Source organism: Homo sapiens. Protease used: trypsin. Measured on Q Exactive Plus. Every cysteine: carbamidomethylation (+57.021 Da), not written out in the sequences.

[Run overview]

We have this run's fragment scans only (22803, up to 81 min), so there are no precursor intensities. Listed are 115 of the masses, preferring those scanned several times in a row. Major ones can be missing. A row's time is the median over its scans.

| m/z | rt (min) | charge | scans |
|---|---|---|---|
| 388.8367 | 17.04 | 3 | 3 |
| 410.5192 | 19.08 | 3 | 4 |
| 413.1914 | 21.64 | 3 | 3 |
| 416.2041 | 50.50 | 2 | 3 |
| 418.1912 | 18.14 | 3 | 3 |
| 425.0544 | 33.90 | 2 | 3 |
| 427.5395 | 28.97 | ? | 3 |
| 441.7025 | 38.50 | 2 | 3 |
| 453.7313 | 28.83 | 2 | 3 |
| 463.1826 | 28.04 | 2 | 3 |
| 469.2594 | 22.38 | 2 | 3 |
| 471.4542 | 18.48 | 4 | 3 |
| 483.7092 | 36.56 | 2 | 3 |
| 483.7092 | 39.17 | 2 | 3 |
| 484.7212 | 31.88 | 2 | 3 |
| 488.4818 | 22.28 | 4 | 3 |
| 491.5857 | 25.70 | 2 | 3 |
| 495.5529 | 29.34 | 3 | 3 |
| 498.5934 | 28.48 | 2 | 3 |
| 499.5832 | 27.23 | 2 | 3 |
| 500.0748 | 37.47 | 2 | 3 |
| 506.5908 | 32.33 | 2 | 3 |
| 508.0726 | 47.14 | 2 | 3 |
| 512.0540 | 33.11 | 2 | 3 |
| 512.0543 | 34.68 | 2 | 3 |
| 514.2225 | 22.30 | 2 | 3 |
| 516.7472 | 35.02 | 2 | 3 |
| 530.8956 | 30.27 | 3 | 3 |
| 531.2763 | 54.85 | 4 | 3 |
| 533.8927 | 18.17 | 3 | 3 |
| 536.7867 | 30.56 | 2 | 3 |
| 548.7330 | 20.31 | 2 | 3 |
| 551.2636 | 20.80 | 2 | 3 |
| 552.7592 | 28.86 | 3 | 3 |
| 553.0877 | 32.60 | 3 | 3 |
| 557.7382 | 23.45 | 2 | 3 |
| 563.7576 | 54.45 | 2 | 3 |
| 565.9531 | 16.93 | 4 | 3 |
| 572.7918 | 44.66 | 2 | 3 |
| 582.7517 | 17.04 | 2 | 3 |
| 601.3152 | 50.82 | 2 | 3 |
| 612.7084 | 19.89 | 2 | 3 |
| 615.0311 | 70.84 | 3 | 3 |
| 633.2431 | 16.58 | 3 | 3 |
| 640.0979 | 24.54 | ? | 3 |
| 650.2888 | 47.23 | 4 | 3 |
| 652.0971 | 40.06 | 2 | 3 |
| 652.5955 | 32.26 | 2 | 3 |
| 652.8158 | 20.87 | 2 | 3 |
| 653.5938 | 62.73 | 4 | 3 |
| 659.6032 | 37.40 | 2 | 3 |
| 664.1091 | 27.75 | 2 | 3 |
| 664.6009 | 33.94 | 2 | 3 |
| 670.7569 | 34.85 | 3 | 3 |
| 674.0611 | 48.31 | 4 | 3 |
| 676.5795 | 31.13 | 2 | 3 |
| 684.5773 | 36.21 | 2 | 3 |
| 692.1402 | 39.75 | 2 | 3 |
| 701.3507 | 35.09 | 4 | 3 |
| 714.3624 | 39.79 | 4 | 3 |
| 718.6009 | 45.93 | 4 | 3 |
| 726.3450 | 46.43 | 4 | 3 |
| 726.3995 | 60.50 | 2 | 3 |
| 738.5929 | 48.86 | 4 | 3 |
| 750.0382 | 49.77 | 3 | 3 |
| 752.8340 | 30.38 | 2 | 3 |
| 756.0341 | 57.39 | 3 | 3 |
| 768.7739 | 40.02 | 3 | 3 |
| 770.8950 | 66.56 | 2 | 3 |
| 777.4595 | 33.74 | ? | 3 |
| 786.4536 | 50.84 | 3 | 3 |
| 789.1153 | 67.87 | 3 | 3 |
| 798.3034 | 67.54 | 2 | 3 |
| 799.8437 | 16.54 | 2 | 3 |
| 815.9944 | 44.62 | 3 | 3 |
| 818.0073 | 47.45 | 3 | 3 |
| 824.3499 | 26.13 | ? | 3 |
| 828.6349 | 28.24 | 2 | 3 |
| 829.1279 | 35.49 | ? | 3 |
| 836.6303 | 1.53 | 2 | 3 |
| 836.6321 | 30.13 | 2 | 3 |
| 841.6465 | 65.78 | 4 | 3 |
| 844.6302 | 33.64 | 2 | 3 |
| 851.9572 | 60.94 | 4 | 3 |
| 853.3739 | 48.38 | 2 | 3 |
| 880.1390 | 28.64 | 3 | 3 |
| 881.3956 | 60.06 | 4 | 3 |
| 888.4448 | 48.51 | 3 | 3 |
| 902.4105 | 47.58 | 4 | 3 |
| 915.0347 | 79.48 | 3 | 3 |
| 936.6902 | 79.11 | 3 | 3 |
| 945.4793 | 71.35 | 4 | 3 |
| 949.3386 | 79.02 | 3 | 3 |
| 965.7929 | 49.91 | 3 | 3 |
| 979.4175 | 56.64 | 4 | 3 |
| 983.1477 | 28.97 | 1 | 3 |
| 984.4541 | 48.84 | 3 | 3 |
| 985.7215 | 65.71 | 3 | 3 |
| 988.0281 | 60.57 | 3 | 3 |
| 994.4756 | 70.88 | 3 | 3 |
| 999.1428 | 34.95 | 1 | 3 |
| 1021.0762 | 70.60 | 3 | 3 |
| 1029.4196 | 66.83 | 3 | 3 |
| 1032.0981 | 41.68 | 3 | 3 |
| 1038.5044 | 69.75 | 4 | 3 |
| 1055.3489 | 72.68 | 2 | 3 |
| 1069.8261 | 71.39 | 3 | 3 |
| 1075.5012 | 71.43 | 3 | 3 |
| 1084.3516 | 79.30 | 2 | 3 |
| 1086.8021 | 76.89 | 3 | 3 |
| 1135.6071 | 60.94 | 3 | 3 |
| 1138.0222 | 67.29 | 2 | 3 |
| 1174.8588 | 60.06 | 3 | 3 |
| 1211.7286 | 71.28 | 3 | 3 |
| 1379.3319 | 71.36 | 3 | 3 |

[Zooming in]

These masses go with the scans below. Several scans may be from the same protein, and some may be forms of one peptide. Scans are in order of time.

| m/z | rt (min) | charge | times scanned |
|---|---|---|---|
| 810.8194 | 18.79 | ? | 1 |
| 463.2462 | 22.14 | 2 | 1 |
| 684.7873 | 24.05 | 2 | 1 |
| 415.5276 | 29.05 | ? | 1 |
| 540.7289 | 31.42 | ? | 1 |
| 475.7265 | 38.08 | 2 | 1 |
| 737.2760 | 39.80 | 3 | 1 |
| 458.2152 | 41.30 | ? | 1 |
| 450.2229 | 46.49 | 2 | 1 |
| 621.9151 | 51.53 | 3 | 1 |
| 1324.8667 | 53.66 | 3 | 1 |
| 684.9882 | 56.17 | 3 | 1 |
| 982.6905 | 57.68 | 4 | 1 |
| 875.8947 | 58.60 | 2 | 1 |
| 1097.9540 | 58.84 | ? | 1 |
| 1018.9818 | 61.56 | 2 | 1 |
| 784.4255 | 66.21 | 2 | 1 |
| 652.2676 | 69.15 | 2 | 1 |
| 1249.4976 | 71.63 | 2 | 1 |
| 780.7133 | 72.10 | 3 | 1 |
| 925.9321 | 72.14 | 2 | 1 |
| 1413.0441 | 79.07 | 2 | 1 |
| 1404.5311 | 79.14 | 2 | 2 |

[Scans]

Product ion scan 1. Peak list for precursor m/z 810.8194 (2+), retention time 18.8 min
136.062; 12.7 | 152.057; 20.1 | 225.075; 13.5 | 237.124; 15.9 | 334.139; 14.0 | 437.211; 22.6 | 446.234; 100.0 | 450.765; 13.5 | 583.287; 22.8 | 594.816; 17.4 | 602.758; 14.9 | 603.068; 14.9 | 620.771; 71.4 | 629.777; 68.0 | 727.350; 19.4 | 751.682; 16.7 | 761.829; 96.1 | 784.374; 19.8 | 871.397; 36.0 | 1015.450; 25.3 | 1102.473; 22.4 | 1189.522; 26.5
Marked peaks:
ion	m/z
y4	446.234
y5 +H	583.287
y7 +GS	727.350
y8 +G	784.374
y9 +S	871.397
y11 +GS	1015.450
y12 +S	1102.473
y13 +S	1189.522
y14-H3PO4++	629.777
b3-H3PO4	334.139
a2	237.124
parent-H3PO4++	761.829
Call: TYS[Phospho]SSGSSGGSHPSSR
Match probability: 85%
Could also be: TYSS[Phospho]SGSSGGSHPSSR 5%; T[Phospho]YSSSGSSGGSHPSSR 5%
Positional isomers that this scan does not fully resolve.

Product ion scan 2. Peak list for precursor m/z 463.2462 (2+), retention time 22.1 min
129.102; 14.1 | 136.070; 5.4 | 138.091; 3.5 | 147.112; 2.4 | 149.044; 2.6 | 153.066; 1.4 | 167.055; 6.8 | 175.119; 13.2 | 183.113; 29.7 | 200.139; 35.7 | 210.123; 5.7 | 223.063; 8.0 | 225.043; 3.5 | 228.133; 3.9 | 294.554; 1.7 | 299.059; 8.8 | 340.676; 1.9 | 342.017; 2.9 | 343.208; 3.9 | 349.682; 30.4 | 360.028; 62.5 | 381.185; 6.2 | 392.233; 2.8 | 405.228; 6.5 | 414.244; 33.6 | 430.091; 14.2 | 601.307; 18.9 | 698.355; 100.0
Marked peaks:
ion	m/z
y1 +R	175.119
y3 +PA	343.208
y6 +GSN	601.307
y7 +P	698.355
y7++	349.682
b2 +QV	228.133
y7-H2O++	340.676
b2-H2O	210.123
a2	200.139
Call: QVPGSNPAR
Match probability: 65%

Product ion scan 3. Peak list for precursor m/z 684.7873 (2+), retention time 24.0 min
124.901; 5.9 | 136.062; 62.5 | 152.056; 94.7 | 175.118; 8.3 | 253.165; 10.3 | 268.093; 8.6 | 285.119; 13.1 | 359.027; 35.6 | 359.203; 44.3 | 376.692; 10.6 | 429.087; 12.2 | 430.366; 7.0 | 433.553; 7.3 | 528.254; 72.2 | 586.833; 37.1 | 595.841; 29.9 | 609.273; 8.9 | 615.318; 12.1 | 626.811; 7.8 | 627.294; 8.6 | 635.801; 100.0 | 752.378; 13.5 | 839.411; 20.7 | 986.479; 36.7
Marked peaks:
ion	m/z
y1 +R	175.118
y3 +PS	359.203
y5 +QQ	615.318
y6 +H	752.378
y6++	376.692
y7 +S	839.411
y8 +F	986.479
y9-H3PO4++	528.254
b3-H3PO4	285.119
parent-H3PO4++	635.801
Call: SQS[Phospho]FSHQQPSR
Match probability: 90%
Could also be: S[Phospho]QSFSHQQPSR 5%
Positional isomers that this scan does not fully resolve.

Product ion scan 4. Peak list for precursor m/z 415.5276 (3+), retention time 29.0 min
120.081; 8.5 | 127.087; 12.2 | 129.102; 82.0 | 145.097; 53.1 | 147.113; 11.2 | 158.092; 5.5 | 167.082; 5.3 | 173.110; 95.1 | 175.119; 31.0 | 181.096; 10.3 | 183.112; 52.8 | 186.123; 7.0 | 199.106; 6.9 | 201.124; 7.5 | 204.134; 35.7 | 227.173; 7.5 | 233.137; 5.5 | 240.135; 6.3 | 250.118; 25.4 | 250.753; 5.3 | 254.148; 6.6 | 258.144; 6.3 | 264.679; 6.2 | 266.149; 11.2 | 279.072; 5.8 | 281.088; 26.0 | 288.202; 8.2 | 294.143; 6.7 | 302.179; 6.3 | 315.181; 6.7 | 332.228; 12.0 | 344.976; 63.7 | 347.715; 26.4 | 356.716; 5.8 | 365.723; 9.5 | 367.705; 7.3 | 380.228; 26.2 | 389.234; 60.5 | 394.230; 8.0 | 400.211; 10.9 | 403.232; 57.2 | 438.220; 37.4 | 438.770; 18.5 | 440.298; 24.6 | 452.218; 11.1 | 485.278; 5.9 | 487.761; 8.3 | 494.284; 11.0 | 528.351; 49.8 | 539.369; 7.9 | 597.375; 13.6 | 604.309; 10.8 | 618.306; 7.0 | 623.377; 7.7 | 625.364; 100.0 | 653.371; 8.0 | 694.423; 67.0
Marked peaks:
ion	m/z
y1 +K	147.113
y2 +G	204.134
y3 +K	332.228
y5 +PV	528.351
y5++	264.679
y1-H2O	129.102
y2-H2O	186.123
y6-H3PO4	597.375
y7-H3PO4	694.423
y7-H3PO4++	347.715
y8-H3PO4++	438.220
y9-H3PO4++	487.761
b3-H2O	254.148
a2	145.097
Call: ATVT[Phospho]PS[Phospho]PVKGK
Match probability: 95%

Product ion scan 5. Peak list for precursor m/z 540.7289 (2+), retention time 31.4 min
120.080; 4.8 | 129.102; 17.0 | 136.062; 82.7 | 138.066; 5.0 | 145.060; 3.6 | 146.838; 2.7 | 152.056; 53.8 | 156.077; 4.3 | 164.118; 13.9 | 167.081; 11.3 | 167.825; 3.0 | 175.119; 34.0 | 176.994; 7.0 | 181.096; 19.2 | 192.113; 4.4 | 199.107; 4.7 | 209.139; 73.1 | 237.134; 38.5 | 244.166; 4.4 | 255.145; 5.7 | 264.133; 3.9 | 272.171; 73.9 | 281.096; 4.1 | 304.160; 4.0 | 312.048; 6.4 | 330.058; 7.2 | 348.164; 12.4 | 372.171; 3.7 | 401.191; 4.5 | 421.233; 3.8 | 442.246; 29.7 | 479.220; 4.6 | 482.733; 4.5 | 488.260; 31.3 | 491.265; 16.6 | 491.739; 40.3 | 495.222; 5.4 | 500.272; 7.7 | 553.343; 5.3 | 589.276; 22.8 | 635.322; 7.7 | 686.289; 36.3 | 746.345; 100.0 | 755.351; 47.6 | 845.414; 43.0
Marked peaks:
ion	m/z
y1 +R	175.119
y2 +P	272.171
b2 +HV	237.134
b4 +EE	495.222
y2-NH3	255.145
y4-H3PO4	488.260
y6-H3PO4	746.345
y7-H3PO4	845.414
b3-H2O	348.164
a2	209.139
parent-H3PO4++	491.739
Imm-F	120.080
Call: HVEEFS[Phospho]PR
Match probability: 99%

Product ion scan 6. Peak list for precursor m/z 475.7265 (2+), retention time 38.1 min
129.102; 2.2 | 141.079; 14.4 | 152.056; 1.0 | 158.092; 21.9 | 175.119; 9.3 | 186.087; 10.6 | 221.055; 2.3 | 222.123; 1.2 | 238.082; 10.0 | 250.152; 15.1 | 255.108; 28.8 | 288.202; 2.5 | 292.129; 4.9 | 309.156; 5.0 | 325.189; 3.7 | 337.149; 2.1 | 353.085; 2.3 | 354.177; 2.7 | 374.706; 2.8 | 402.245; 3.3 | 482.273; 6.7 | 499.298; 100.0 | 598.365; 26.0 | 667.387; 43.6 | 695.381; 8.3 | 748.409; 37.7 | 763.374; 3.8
Marked peaks:
ion	m/z
y1 +R	175.119
y2 +L	288.202
y3 +N	402.245
y4 +P	499.298
y4++	250.152
y5 +V	598.365
b2 +NA	186.087
b3 +S[Phospho]	353.085
y4-NH3	482.273
y6-H3PO4	667.387
b3-H3PO4	255.108
b4-H3PO4	354.177
a2	158.092
int(PNL)	325.189
Call: NAS[Phospho]VPNLR
Match probability: 99%

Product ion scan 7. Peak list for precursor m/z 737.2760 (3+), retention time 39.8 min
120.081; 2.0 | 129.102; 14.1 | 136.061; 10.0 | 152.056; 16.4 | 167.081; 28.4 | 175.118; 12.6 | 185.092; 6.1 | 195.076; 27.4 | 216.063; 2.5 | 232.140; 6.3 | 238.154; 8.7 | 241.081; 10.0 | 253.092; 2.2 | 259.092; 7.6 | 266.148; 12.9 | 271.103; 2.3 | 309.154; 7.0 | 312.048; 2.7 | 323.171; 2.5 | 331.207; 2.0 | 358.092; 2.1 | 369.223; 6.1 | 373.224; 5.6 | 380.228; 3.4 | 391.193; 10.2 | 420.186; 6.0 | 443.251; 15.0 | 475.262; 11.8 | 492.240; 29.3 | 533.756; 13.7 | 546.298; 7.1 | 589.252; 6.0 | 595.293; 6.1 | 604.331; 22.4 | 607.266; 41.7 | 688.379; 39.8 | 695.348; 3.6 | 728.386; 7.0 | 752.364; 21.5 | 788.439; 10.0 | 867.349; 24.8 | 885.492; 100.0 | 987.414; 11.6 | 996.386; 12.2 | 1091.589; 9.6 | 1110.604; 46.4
Marked peaks:
ion	m/z
y1 +R	175.118
y3 +SE	391.193
y4 +T	492.240
y5 +D	607.266
y7 +EM	867.349
y8 +E	996.386
b3 +KML	373.224
y5-H2O	589.252
b9-H3PO4	987.414
Call: KMLGEDS[Phospho]DEEEEMDTSER
Match probability: 90%

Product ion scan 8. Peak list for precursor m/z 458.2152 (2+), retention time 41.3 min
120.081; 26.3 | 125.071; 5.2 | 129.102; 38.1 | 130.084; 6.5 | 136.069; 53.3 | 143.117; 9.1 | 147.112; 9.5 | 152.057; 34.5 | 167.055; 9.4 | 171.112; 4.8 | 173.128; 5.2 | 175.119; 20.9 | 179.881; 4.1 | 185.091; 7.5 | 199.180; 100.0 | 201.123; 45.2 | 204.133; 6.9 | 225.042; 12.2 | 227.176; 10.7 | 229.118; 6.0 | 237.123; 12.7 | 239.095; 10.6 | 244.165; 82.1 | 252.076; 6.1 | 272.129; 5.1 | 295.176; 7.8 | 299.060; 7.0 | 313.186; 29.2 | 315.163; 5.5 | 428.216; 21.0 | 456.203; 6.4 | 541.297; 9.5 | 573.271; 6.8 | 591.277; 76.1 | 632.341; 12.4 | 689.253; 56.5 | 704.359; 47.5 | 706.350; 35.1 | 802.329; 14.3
Marked peaks:
ion	m/z
y1 +K	147.112
y2 +P	244.165
y5 +YDS[Phospho]	689.253
y6 +L	802.329
b2 +LL	227.176
y1-H2O	129.102
y3-H3PO4	313.186
y4-H3PO4	428.216
y5-H3PO4	591.277
y6-H3PO4	704.359
a2	199.180
Call: LLYDS[Phospho]PK
Match probability: 95%

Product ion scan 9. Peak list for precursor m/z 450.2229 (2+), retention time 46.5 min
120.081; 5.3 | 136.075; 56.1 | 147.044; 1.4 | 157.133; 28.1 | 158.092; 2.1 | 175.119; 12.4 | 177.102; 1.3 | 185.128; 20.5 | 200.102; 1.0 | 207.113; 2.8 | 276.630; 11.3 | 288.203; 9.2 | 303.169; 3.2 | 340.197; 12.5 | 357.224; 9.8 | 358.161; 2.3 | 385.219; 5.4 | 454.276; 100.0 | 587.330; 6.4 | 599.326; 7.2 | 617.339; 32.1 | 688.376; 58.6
Marked peaks:
ion	m/z
y1 +R	175.119
y2 +L	288.203
y4++ +PS[Phospho]	276.630
y5++ +Y	358.161
b2 +IA	185.128
y1-NH3	158.092
y3-H3PO4	357.224
y4-H3PO4	454.276
y5-H3PO4	617.339
y6-H3PO4	688.376
a2	157.133
Imm-Y	136.075
Call: IAYPS[Phospho]LR
Match probability: 30%

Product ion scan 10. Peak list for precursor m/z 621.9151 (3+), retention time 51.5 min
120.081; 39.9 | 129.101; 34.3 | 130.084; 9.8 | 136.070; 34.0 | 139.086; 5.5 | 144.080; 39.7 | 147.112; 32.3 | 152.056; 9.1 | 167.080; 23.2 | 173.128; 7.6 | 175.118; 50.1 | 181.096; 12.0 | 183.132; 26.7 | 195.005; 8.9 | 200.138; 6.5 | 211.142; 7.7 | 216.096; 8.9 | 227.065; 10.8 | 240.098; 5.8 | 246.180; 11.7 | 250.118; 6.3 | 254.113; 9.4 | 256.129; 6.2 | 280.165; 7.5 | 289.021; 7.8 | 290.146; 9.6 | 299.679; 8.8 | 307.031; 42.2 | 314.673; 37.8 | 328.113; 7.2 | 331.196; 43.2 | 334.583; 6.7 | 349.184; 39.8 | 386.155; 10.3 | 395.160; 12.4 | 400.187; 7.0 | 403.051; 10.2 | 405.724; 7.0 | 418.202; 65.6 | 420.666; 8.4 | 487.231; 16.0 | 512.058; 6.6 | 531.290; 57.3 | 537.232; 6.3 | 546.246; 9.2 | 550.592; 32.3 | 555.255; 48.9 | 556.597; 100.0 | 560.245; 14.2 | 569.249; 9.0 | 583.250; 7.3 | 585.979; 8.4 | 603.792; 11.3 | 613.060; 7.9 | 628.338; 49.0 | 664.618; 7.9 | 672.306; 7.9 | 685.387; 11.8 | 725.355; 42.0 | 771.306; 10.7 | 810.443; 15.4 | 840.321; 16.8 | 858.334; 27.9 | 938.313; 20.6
Marked peaks:
ion	m/z
y1 +R	175.118
y2 +D	290.146
y3 +Q	418.202
y4 +L	531.290
y5 +P	628.338
y5++	314.673
y3-H2O	400.187
y6-H3PO4++	349.184
y7-H3PO4	810.443
y7-H3PO4++	405.724
y11-H3PO4++	603.792
b8-H3PO4	771.306
b8-H3PO4++	386.155
b9-H3PO4	858.334
b9-H2O	938.313
a2	181.096
Call: [Gln->pyro-Glu]-QPS[Phospho]PSHDGSLS[Phospho]PLQDR
Match probability: 75%
Could also be: [Gln->pyro-Glu]-QPSPS[Phospho]HDGSLS[Phospho]PLQDR 20%
Positional isomers that this scan does not fully resolve.

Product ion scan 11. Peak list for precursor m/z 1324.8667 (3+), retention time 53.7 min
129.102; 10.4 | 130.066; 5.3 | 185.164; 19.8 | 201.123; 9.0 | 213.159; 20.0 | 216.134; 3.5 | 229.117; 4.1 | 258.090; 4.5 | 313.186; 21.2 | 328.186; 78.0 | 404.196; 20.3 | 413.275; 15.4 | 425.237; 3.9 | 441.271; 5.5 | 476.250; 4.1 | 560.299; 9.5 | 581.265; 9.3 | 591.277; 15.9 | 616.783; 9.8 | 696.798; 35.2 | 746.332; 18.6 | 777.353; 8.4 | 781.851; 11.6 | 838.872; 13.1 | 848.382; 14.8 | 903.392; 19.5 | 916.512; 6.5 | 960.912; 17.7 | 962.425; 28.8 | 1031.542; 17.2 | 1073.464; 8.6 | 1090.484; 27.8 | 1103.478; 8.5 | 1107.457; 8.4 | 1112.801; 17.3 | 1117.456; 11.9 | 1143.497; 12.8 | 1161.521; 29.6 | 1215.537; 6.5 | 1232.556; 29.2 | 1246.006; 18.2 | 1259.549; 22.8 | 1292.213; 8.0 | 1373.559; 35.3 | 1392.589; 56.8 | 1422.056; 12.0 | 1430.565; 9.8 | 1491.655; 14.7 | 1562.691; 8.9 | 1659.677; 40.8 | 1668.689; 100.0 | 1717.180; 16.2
Marked peaks:
ion	m/z
y3 +PCK	404.196
y4 +R	560.299
y6 +CQ	848.382
y7 +N	962.425
y8 +Q	1090.484
y9 +A	1161.521
y9++	581.265
y10 +A	1232.556
y10++	616.783
y11 +C	1392.589
y11++	696.798
y12 +V	1491.655
y12++	746.332
y13 +A	1562.691
y13++	781.851
y14++ +N	838.872
y15++ +E	903.392
y16++ +D	960.912
b2 +VL	213.159
b3 +D	328.186
b4 +I	441.271
b8	916.512
b9 +D	1031.542
y1-H2O	129.102
y8-NH3	1073.464
y10-NH3	1215.537
y19-H3PO4++	1117.456
y22-H3PO4++	1246.006
a2	185.164
a4	413.275
parent-H3PO4+++	1292.213
int(LD-CO)	201.123
int(SK)	216.134
int(LD)	229.117
int(PC)	258.090
int(PSK)	313.186
int(PSKY)	476.250
int(PSKYD)	591.277
int(PSKYDW)	777.353
Call: VLDIPSKYDWS[Phospho]GAEES[Phospho]DDENAVCAAQNCQRPCK
Match probability: 98%

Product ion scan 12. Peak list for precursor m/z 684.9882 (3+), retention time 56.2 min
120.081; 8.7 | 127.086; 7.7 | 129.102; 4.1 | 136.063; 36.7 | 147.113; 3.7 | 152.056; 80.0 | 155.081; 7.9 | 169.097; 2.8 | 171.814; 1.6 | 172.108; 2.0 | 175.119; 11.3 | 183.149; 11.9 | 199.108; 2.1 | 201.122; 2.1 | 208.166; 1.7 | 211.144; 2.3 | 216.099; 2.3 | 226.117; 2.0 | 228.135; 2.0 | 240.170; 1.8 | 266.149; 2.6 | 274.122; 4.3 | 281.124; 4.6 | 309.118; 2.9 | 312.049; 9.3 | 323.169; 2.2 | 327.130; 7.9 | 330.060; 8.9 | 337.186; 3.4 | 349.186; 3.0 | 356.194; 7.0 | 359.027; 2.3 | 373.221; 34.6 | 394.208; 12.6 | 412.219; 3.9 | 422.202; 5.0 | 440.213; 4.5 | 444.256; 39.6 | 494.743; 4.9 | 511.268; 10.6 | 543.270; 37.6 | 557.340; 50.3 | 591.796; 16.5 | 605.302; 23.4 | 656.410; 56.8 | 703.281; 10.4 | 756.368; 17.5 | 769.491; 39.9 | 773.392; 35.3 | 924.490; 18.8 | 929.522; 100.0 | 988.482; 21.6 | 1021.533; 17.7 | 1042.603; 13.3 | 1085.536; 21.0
Marked peaks:
ion	m/z
y1 +K	147.113
y3++ +SY	199.108
y8	988.482
y8++	494.743
y9 +P	1085.536
y9++	543.270
y10++ +P	591.796
b7	703.281
y1-H2O	129.102
y9-CH4SO	1021.533
y9-CH4SO++	511.268
b7-H3PO4	605.302
b9-H3PO4	773.392
int(GPA)	226.117
int(PAP)	266.149
int(PGPA)	323.169
Imm-F	120.081
Call: QGPVS[Phospho]PGPAPPPSFIM[Oxidation]SYK
Match probability: 90%

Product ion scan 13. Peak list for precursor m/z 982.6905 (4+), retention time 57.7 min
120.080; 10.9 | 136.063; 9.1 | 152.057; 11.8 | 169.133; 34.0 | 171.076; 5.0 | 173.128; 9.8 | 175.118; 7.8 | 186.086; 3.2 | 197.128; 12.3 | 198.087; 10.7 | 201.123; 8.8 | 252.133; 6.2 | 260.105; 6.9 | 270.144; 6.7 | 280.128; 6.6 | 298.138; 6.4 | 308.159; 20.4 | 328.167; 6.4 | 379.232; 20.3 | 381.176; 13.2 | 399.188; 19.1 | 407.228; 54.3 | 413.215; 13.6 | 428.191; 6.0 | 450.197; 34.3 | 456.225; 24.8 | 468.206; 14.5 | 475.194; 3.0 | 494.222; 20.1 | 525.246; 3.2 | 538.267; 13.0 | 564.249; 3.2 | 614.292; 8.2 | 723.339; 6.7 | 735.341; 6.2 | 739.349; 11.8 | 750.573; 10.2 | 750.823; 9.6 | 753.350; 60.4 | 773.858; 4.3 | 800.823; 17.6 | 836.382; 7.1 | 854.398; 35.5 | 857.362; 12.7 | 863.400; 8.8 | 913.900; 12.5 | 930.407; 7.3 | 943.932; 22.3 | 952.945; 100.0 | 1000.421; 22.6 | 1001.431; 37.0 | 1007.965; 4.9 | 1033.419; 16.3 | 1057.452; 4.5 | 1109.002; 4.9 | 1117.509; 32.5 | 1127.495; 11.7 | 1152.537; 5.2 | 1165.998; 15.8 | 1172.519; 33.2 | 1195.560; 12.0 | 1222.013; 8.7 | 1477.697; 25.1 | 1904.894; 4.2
Marked peaks:
ion	m/z
y3 +HEK	413.215
y6 +PQD	753.350
y7 +T	854.398
y10 +NQV	1195.560
y13 +PGQ	1477.697
y13++	739.349
b3 +[Gln->pyro-Glu]-QVP	308.159
b4 +V	407.228
b5 +M	538.267
b7 +QG	723.339
y6-H2O	735.341
y7-H2O	836.382
y14-H3PO4++	773.858
y18-H3PO4	1904.894
y18-H3PO4++	952.945
y19-NH3++	1057.452
y22-H3PO4++	1117.509
y23-NH3++	1222.013
b9-H2O	863.400
a4	379.232
int(VP-CO)	169.133
int(SI-CO)	173.128
int(QG)	186.086
int(VP)	197.128
int(SI)	201.123
int(MQ)	260.105
int(PVM)	328.167
int(PVMQ)	456.225
int(PVMQGT)	614.292
Imm-F	120.080
Call: [Gln->pyro-Glu]-QVPVMQGTGMQGASIQGGSQPGGFS[Phospho]PGQNQVTPQDHEK
Match probability: 90%

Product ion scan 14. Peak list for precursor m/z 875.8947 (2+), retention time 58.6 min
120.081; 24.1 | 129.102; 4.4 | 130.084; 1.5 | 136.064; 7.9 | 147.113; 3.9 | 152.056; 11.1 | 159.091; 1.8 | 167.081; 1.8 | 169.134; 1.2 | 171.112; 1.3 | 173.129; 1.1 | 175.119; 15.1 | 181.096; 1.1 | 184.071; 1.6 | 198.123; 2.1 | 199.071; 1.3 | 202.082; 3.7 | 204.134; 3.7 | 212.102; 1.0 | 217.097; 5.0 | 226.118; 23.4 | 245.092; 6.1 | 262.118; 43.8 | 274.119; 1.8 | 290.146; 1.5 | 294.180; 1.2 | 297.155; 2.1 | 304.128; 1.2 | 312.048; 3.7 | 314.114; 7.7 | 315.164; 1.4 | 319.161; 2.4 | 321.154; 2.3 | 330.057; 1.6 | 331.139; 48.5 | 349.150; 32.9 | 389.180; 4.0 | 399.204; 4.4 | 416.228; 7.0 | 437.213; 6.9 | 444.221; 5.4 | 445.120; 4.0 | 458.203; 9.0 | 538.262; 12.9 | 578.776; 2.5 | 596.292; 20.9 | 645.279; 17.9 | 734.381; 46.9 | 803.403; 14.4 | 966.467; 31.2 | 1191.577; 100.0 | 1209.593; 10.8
Marked peaks:
ion	m/z
y1 +R	175.119
y2 +D	290.146
y3 +F	437.213
y4 +T	538.262
y6 +PV	734.381
y10++	645.279
b2 +FN	262.118
b3 +S	349.150
y7-H3PO4	803.403
y8-H3PO4	966.467
y10-H3PO4	1191.577
y10-H3PO4++	596.292
b2-NH3	245.092
b3-H2O	331.139
b4-H2O	444.221
a3	321.154
int(NS-H2O)	184.071
int(PQ-CO)	198.123
int(NS)	202.082
int(PQ)	226.118
int(NSL-H2O)	297.155
int(NSL)	315.164
int(PQY)	389.180
Imm-F	120.081
Call: FNSLPQYS[Phospho]PVTFDR
Match probability: 99%

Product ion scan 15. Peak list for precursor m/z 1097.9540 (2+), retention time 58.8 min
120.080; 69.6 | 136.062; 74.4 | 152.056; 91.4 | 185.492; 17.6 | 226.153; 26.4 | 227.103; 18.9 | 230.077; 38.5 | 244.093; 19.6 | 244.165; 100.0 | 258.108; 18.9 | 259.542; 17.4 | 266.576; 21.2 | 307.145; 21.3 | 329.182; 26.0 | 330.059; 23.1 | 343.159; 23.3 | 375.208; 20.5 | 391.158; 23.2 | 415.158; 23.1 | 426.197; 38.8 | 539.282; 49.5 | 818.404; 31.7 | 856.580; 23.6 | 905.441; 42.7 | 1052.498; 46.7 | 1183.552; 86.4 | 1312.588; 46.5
Marked peaks:
ion	m/z
y2 +PK	244.165
y3 +M	375.208
y7	818.404
y8 +S	905.441
y9 +F	1052.498
y11 +ME	1312.588
y2-H2O	226.153
int(SLQ)	329.182
Imm-F	120.080
Call: S[Phospho]VASNQSEMEFSSLQDMPK
Match probability: 55%
Could also be: SVAS[Phospho]NQSEMEFSSLQDMPK 15%; SVASNQS[Phospho]EMEFSSLQDMPK 15%
Positional isomers that this scan does not fully resolve.

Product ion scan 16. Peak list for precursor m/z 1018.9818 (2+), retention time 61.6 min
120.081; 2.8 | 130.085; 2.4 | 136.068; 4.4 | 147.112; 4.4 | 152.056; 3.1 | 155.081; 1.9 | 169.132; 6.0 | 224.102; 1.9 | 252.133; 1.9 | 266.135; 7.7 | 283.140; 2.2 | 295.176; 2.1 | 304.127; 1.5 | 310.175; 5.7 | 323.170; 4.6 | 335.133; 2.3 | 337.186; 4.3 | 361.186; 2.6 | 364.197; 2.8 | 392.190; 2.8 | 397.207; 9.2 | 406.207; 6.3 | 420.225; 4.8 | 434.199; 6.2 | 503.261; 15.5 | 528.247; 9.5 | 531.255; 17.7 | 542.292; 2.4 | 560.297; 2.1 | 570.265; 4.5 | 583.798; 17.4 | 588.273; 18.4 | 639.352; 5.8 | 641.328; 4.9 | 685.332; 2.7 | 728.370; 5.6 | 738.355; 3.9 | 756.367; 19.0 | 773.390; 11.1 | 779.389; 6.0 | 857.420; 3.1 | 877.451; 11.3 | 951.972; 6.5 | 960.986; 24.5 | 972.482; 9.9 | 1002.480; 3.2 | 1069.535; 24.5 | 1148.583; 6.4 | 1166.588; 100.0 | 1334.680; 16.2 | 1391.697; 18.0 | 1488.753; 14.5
Against scan 12, this peptide measures about 15.99 Da lighter. The peaks in common include that scan's y1. Moved by the same mass, divided by the ion's charge: scan 12's y8 to 972.482, y9 to 1069.535, y10++ to 583.798.
Marked peaks:
ion	m/z
y1 +K	147.112
y2 +Y	310.175
y3 +S	397.207
y4 +M	528.247
y5 +I	641.328
y8 +PSF	972.482
y9 +P	1069.535
y10 +P	1166.588
y10++	583.798
y12 +PA	1334.680
y13 +G	1391.697
y14 +P	1488.753
b3 +QGP	283.140
y1-NH3	130.085
y7-H2O	857.420
y10-H2O	1148.583
y15-H3PO4++	779.389
y17-H3PO4++	877.451
b4-H2O	364.197
b9-H3PO4	773.390
int(GP)	155.081
int(PGP)	252.133
int(PGPA)	323.170
int(PGPAP)	420.225
int(PPSFI)	542.292
int(PPPSFI)	639.352
Imm-F	120.081
Call: QGPVS[Phospho]PGPAPPPSFIMSYK
Match probability: 99%

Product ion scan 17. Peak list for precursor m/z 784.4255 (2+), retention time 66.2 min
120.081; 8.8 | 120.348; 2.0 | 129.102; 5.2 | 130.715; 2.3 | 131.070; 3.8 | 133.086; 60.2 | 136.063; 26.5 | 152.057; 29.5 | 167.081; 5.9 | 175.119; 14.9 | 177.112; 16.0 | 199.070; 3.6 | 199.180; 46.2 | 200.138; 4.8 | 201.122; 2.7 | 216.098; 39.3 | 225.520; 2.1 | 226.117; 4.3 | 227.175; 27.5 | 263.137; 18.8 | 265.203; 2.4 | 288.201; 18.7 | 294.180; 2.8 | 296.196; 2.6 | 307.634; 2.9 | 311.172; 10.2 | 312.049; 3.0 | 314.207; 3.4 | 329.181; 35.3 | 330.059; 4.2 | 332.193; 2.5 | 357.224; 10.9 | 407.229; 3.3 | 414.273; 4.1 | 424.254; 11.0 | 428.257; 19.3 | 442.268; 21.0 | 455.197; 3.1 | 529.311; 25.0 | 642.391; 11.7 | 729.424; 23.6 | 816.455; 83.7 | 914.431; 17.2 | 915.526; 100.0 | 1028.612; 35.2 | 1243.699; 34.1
Marked peaks:
ion	m/z
y1 +R	175.119
y2 +L	288.201
y3 +S[Phospho]	455.197
y8	914.431
b2 +LI	227.175
b3 +S	314.207
b4 +Q	442.268
y3-H3PO4	357.224
y4-H3PO4	428.257
y5-H3PO4	529.311
y6-H3PO4	642.391
y7-H3PO4	729.424
y8-H3PO4	816.455
y9-H3PO4	915.526
y10-H3PO4	1028.612
y12-H3PO4	1243.699
b3-H2O	296.196
b4-H2O	424.254
a2	199.180
a4	414.273
int(IS)	201.122
int(SQ)	216.098
int(ISQ-H2O)	311.172
int(ISQ)	329.181
Call: LISQIVSSITAS[Phospho]LR
Match probability: 99%

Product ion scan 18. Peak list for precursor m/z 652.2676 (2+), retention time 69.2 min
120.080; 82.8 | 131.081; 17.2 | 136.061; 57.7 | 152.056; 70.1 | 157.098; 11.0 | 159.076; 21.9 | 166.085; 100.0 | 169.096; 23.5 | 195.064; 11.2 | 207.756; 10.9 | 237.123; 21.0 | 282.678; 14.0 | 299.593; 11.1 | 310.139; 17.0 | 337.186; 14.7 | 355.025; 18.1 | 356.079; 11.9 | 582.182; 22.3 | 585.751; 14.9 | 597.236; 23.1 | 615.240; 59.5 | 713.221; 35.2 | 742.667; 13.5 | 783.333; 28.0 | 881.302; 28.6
Marked peaks:
ion	m/z
y1 +F	166.085
y2 +A	237.123
b3 +SST[Phospho]	356.079
b5 +PE	582.182
b6 +M	713.221
b8 +PA	881.302
b6-H3PO4	615.240
b8-H3PO4	783.333
int(SA-CO)	131.081
int(SA)	159.076
int(PA)	169.096
Imm-F	120.080
Call: SST[Phospho]PEMPAVSAF
Match probability: 45%
Could also be: S[Phospho]STPEMPAVSAF 35%; SS[Phospho]TPEMPAVSAF 20%
Positional isomers that this scan does not fully resolve.

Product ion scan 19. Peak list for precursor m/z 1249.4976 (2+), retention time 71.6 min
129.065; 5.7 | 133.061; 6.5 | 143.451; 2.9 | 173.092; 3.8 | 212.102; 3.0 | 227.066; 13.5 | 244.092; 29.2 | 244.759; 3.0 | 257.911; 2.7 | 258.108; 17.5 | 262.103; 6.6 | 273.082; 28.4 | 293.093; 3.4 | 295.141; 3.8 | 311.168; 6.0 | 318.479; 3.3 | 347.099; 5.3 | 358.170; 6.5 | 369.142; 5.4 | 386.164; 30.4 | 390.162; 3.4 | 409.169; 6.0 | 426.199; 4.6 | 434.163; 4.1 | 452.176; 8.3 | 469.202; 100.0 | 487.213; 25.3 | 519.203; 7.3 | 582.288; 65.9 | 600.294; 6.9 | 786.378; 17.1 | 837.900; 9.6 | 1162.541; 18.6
Marked peaks: nothing assigned
Call: no confident match

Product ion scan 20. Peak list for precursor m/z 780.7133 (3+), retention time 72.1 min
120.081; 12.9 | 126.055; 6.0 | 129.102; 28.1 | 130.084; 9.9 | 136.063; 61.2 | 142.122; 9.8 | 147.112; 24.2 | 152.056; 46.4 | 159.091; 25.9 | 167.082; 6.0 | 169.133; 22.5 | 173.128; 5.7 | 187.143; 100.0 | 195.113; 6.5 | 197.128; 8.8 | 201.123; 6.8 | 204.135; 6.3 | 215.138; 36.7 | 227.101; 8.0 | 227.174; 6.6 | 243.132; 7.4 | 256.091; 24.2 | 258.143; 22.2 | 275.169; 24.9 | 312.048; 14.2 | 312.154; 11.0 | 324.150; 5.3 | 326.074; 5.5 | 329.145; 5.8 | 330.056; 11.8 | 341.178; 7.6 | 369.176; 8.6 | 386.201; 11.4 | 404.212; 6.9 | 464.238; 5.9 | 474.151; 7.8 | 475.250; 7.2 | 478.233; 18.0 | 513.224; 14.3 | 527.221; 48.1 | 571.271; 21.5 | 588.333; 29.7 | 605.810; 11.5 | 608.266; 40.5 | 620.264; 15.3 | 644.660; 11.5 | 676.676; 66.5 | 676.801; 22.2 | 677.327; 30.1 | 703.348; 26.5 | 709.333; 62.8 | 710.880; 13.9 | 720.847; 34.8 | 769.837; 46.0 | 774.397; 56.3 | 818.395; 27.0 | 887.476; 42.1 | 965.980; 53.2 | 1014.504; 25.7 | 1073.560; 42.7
Marked peaks:
ion	m/z
y1 +K	147.112
y2 +Q	275.169
y3 +E	404.212
y4 +A	475.250
y5 +L	588.333
y7 +AD	774.397
y8 +L	887.476
y9 +W	1073.560
y10++ +H	605.810
y12++ +PL	710.880
y18+++	709.333
b2 +LT	215.138
y1-H2O	129.102
y1-NH3	130.084
y2-NH3	258.143
y3-H2O	386.201
y17-H3PO4++	965.980
y18-H3PO4++	1014.504
b2-H2O	197.128
a2	187.143
int(AEQ)	329.145
Imm-W	159.091
Call: LTPPESQS[Phospho]PLHWLADLAEQK
Match probability: 80%
Could also be: LTPPES[Phospho]QSPLHWLADLAEQK 20%
Positional isomers that this scan does not fully resolve.

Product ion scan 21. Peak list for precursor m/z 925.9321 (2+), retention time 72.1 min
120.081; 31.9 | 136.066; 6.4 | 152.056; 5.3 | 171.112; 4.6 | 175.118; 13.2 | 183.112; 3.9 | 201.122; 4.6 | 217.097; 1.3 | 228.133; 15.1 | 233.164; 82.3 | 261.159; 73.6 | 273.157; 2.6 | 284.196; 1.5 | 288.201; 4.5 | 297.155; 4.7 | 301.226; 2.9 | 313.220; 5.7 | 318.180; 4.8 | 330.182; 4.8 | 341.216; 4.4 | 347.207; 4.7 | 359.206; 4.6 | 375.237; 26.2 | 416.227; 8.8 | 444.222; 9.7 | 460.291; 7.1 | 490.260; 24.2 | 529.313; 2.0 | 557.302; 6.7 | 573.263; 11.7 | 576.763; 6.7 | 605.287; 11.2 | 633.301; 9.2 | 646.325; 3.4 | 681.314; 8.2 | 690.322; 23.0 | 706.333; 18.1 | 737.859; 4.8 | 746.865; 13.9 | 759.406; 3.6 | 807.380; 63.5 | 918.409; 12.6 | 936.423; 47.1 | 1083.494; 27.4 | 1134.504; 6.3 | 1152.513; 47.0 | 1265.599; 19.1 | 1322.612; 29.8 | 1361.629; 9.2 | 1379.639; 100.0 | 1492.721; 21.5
Marked peaks:
ion	m/z
y1 +R	175.118
y2 +L	288.201
y3 +S	375.237
y4 +D	490.260
y5 +D	605.287
y6 +T	706.333
y7 +T	807.380
y8 +E	936.423
y9 +F	1083.494
b2 +LF	261.159
y8-H2O	918.409
y10-H3PO4	1152.513
y10-H3PO4++	576.763
y11-H3PO4	1265.599
y11-H3PO4++	633.301
y12-H3PO4	1322.612
y13-H3PO4	1379.639
y13-H3PO4++	690.322
y14-H3PO4	1492.721
y14-H3PO4++	746.865
a2	233.164
int(IG)	171.112
int(SL-H2O)	183.112
int(SL)	201.122
int(IGG)	228.133
int(FIG)	318.180
int(IGGL)	341.216
Imm-F	120.081
Call: LFIGGLS[Phospho]FETTDDSLR
Match probability: 99%

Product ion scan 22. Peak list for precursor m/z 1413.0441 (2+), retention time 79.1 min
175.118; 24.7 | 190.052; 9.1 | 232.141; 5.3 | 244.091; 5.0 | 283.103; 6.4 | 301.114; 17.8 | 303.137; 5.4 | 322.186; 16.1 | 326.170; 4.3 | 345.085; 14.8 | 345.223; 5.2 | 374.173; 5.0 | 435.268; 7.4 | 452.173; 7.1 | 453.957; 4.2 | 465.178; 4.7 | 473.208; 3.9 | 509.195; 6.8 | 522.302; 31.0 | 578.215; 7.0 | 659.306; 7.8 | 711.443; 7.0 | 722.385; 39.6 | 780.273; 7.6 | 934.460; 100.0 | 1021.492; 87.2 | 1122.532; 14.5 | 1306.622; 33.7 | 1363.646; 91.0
Marked peaks:
ion	m/z
y1 +R	175.118
y2 +F	322.186
y3 +L	435.268
y4 +S	522.302
y6 +AE	722.385
y8 +PD	934.460
y9 +S	1021.492
y10 +T	1122.532
y12 +PS	1306.622
y13 +G	1363.646
b4-NH3	452.173
b5-NH3	509.195
int(NE)	244.091
int(NEG-H2O)	283.103
int(NEG)	301.114
Call: QPNEGSS[Phospho]S[Phospho]QEEEGPSTSPDAESLFR
Match probability: 35%
Could also be: QPNEGS[Phospho]SS[Phospho]QEEEGPSTSPDAESLFR 30%; QPNEGS[Phospho]S[Phospho]SQEEEGPSTSPDAESLFR 25%
Positional isomers that this scan does not fully resolve.

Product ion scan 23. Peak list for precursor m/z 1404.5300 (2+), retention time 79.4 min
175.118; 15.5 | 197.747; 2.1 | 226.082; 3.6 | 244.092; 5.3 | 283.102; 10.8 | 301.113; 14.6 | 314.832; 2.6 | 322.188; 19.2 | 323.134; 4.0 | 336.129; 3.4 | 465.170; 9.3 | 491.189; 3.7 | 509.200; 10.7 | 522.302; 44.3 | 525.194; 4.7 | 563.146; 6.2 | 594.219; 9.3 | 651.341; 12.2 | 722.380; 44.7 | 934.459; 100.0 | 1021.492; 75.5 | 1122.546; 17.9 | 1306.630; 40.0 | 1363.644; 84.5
Marked peaks:
ion	m/z
y1 +R	175.118
y2 +F	322.188
y4 +SL	522.302
y5 +E	651.341
y6 +A	722.380
y8 +PD	934.459
y9 +S	1021.492
y10 +T	1122.546
y12 +PS	1306.630
y13 +G	1363.644
b3 +[Gln->pyro-Glu]-QPN	323.134
b5 +EG	509.200
b5-H2O	491.189
int(NE-H2O)	226.082
int(NE)	244.092
int(NEG-H2O)	283.102
int(NEG)	301.113
Call: [Gln->pyro-Glu]-QPNEGS[Phospho]S[Phospho]SQEEEGPSTSPDAESLFR
Match probability: 35%
Could also be: [Gln->pyro-Glu]-QPNEGSS[Phospho]S[Phospho]QEEEGPSTSPDAESLFR 30%; [Gln->pyro-Glu]-QPNEGS[Phospho]SS[Phospho]QEEEGPSTSPDAESLFR 30%
Positional isomers that this scan does not fully resolve.

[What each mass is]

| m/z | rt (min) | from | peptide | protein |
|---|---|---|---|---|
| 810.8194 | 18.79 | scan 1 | TYS[Phospho]SSGSSGGSHPSSR (site uncertain) | ABI2 |
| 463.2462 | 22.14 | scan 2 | QVPGSNPAR (uncertain) | MAGEA4, if the peptide is right |
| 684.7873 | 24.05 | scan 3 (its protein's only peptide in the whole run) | SQS[Phospho]FSHQQPSR (site uncertain) | TRAPPC14 (rests on one peptide) |
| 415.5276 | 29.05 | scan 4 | ATVT[Phospho]PS[Phospho]PVKGK | NUCKS1 |
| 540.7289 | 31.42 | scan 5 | HVEEFS[Phospho]PR | MCM6 |
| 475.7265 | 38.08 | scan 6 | NAS[Phospho]VPNLR | MTFR1L |
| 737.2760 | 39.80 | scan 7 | KMLGEDS[Phospho]DEEEEMDTSER | SLC4A1AP |
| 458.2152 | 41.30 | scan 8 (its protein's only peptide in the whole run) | LLYDS[Phospho]PK | MAPKAPK3 (rests on one peptide) |
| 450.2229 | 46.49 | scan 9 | IAYPS[Phospho]LR (only a guess) | MAGEA4, if the peptide is right |
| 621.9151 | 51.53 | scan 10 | [Gln->pyro-Glu]-QPS[Phospho]PSHDGSLS[Phospho]PLQDR (site uncertain) | PPP1R14A |
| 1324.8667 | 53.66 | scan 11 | VLDIPSKYDWS[Phospho]GAEES[Phospho]DDENAVCAAQNCQRPCK | KDM5A |
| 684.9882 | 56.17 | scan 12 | QGPVS[Phospho]PGPAPPPSFIM[Oxidation]SYK | KDM5A |
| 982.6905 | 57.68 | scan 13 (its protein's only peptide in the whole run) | [Gln->pyro-Glu]-QVPVMQGTGMQGASIQGGSQPGGFS[Phospho]PGQNQVTPQDHEK | CSTF2 (rests on one peptide) |
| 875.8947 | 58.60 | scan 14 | FNSLPQYS[Phospho]PVTFDR | BBX |
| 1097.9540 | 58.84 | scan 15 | S[Phospho]VASNQSEMEFSSLQDMPK (site uncertain) | CCAR2 |
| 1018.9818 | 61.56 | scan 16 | QGPVS[Phospho]PGPAPPPSFIMSYK | KDM5A |
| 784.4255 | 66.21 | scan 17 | LISQIVSSITAS[Phospho]LR | TUBA1B (or a close relative) |
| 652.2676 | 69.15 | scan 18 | SST[Phospho]PEMPAVSAF (site uncertain) | BBX |
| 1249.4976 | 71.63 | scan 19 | unknown | - |
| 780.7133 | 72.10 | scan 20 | LTPPESQS[Phospho]PLHWLADLAEQK (site uncertain) | JMJD1C |
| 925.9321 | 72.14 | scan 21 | LFIGGLS[Phospho]FETTDDSLR | HNRNPA3 |
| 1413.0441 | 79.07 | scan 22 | QPNEGSS[Phospho]S[Phospho]QEEEGPSTSPDAESLFR (site uncertain) | MAGEA4 |
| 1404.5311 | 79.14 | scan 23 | [Gln->pyro-Glu]-QPNEGS[Phospho]S[Phospho]SQEEEGPSTSPDAESLFR (site uncertain) | MAGEA4 |

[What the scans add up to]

- Scans 11, 12 and 16: 2 peptides of Lysine-specific demethylase 5A (KDM5A, P29375). These scans cover residues 1588-1620 and 1662-1680 of its 1690 residues.
- Scans 14 and 18: 2 peptides of HMG box transcription factor BBX (BBX, Q8WY36). These scans cover residues 697-710 and 885-896 of its 941 residues.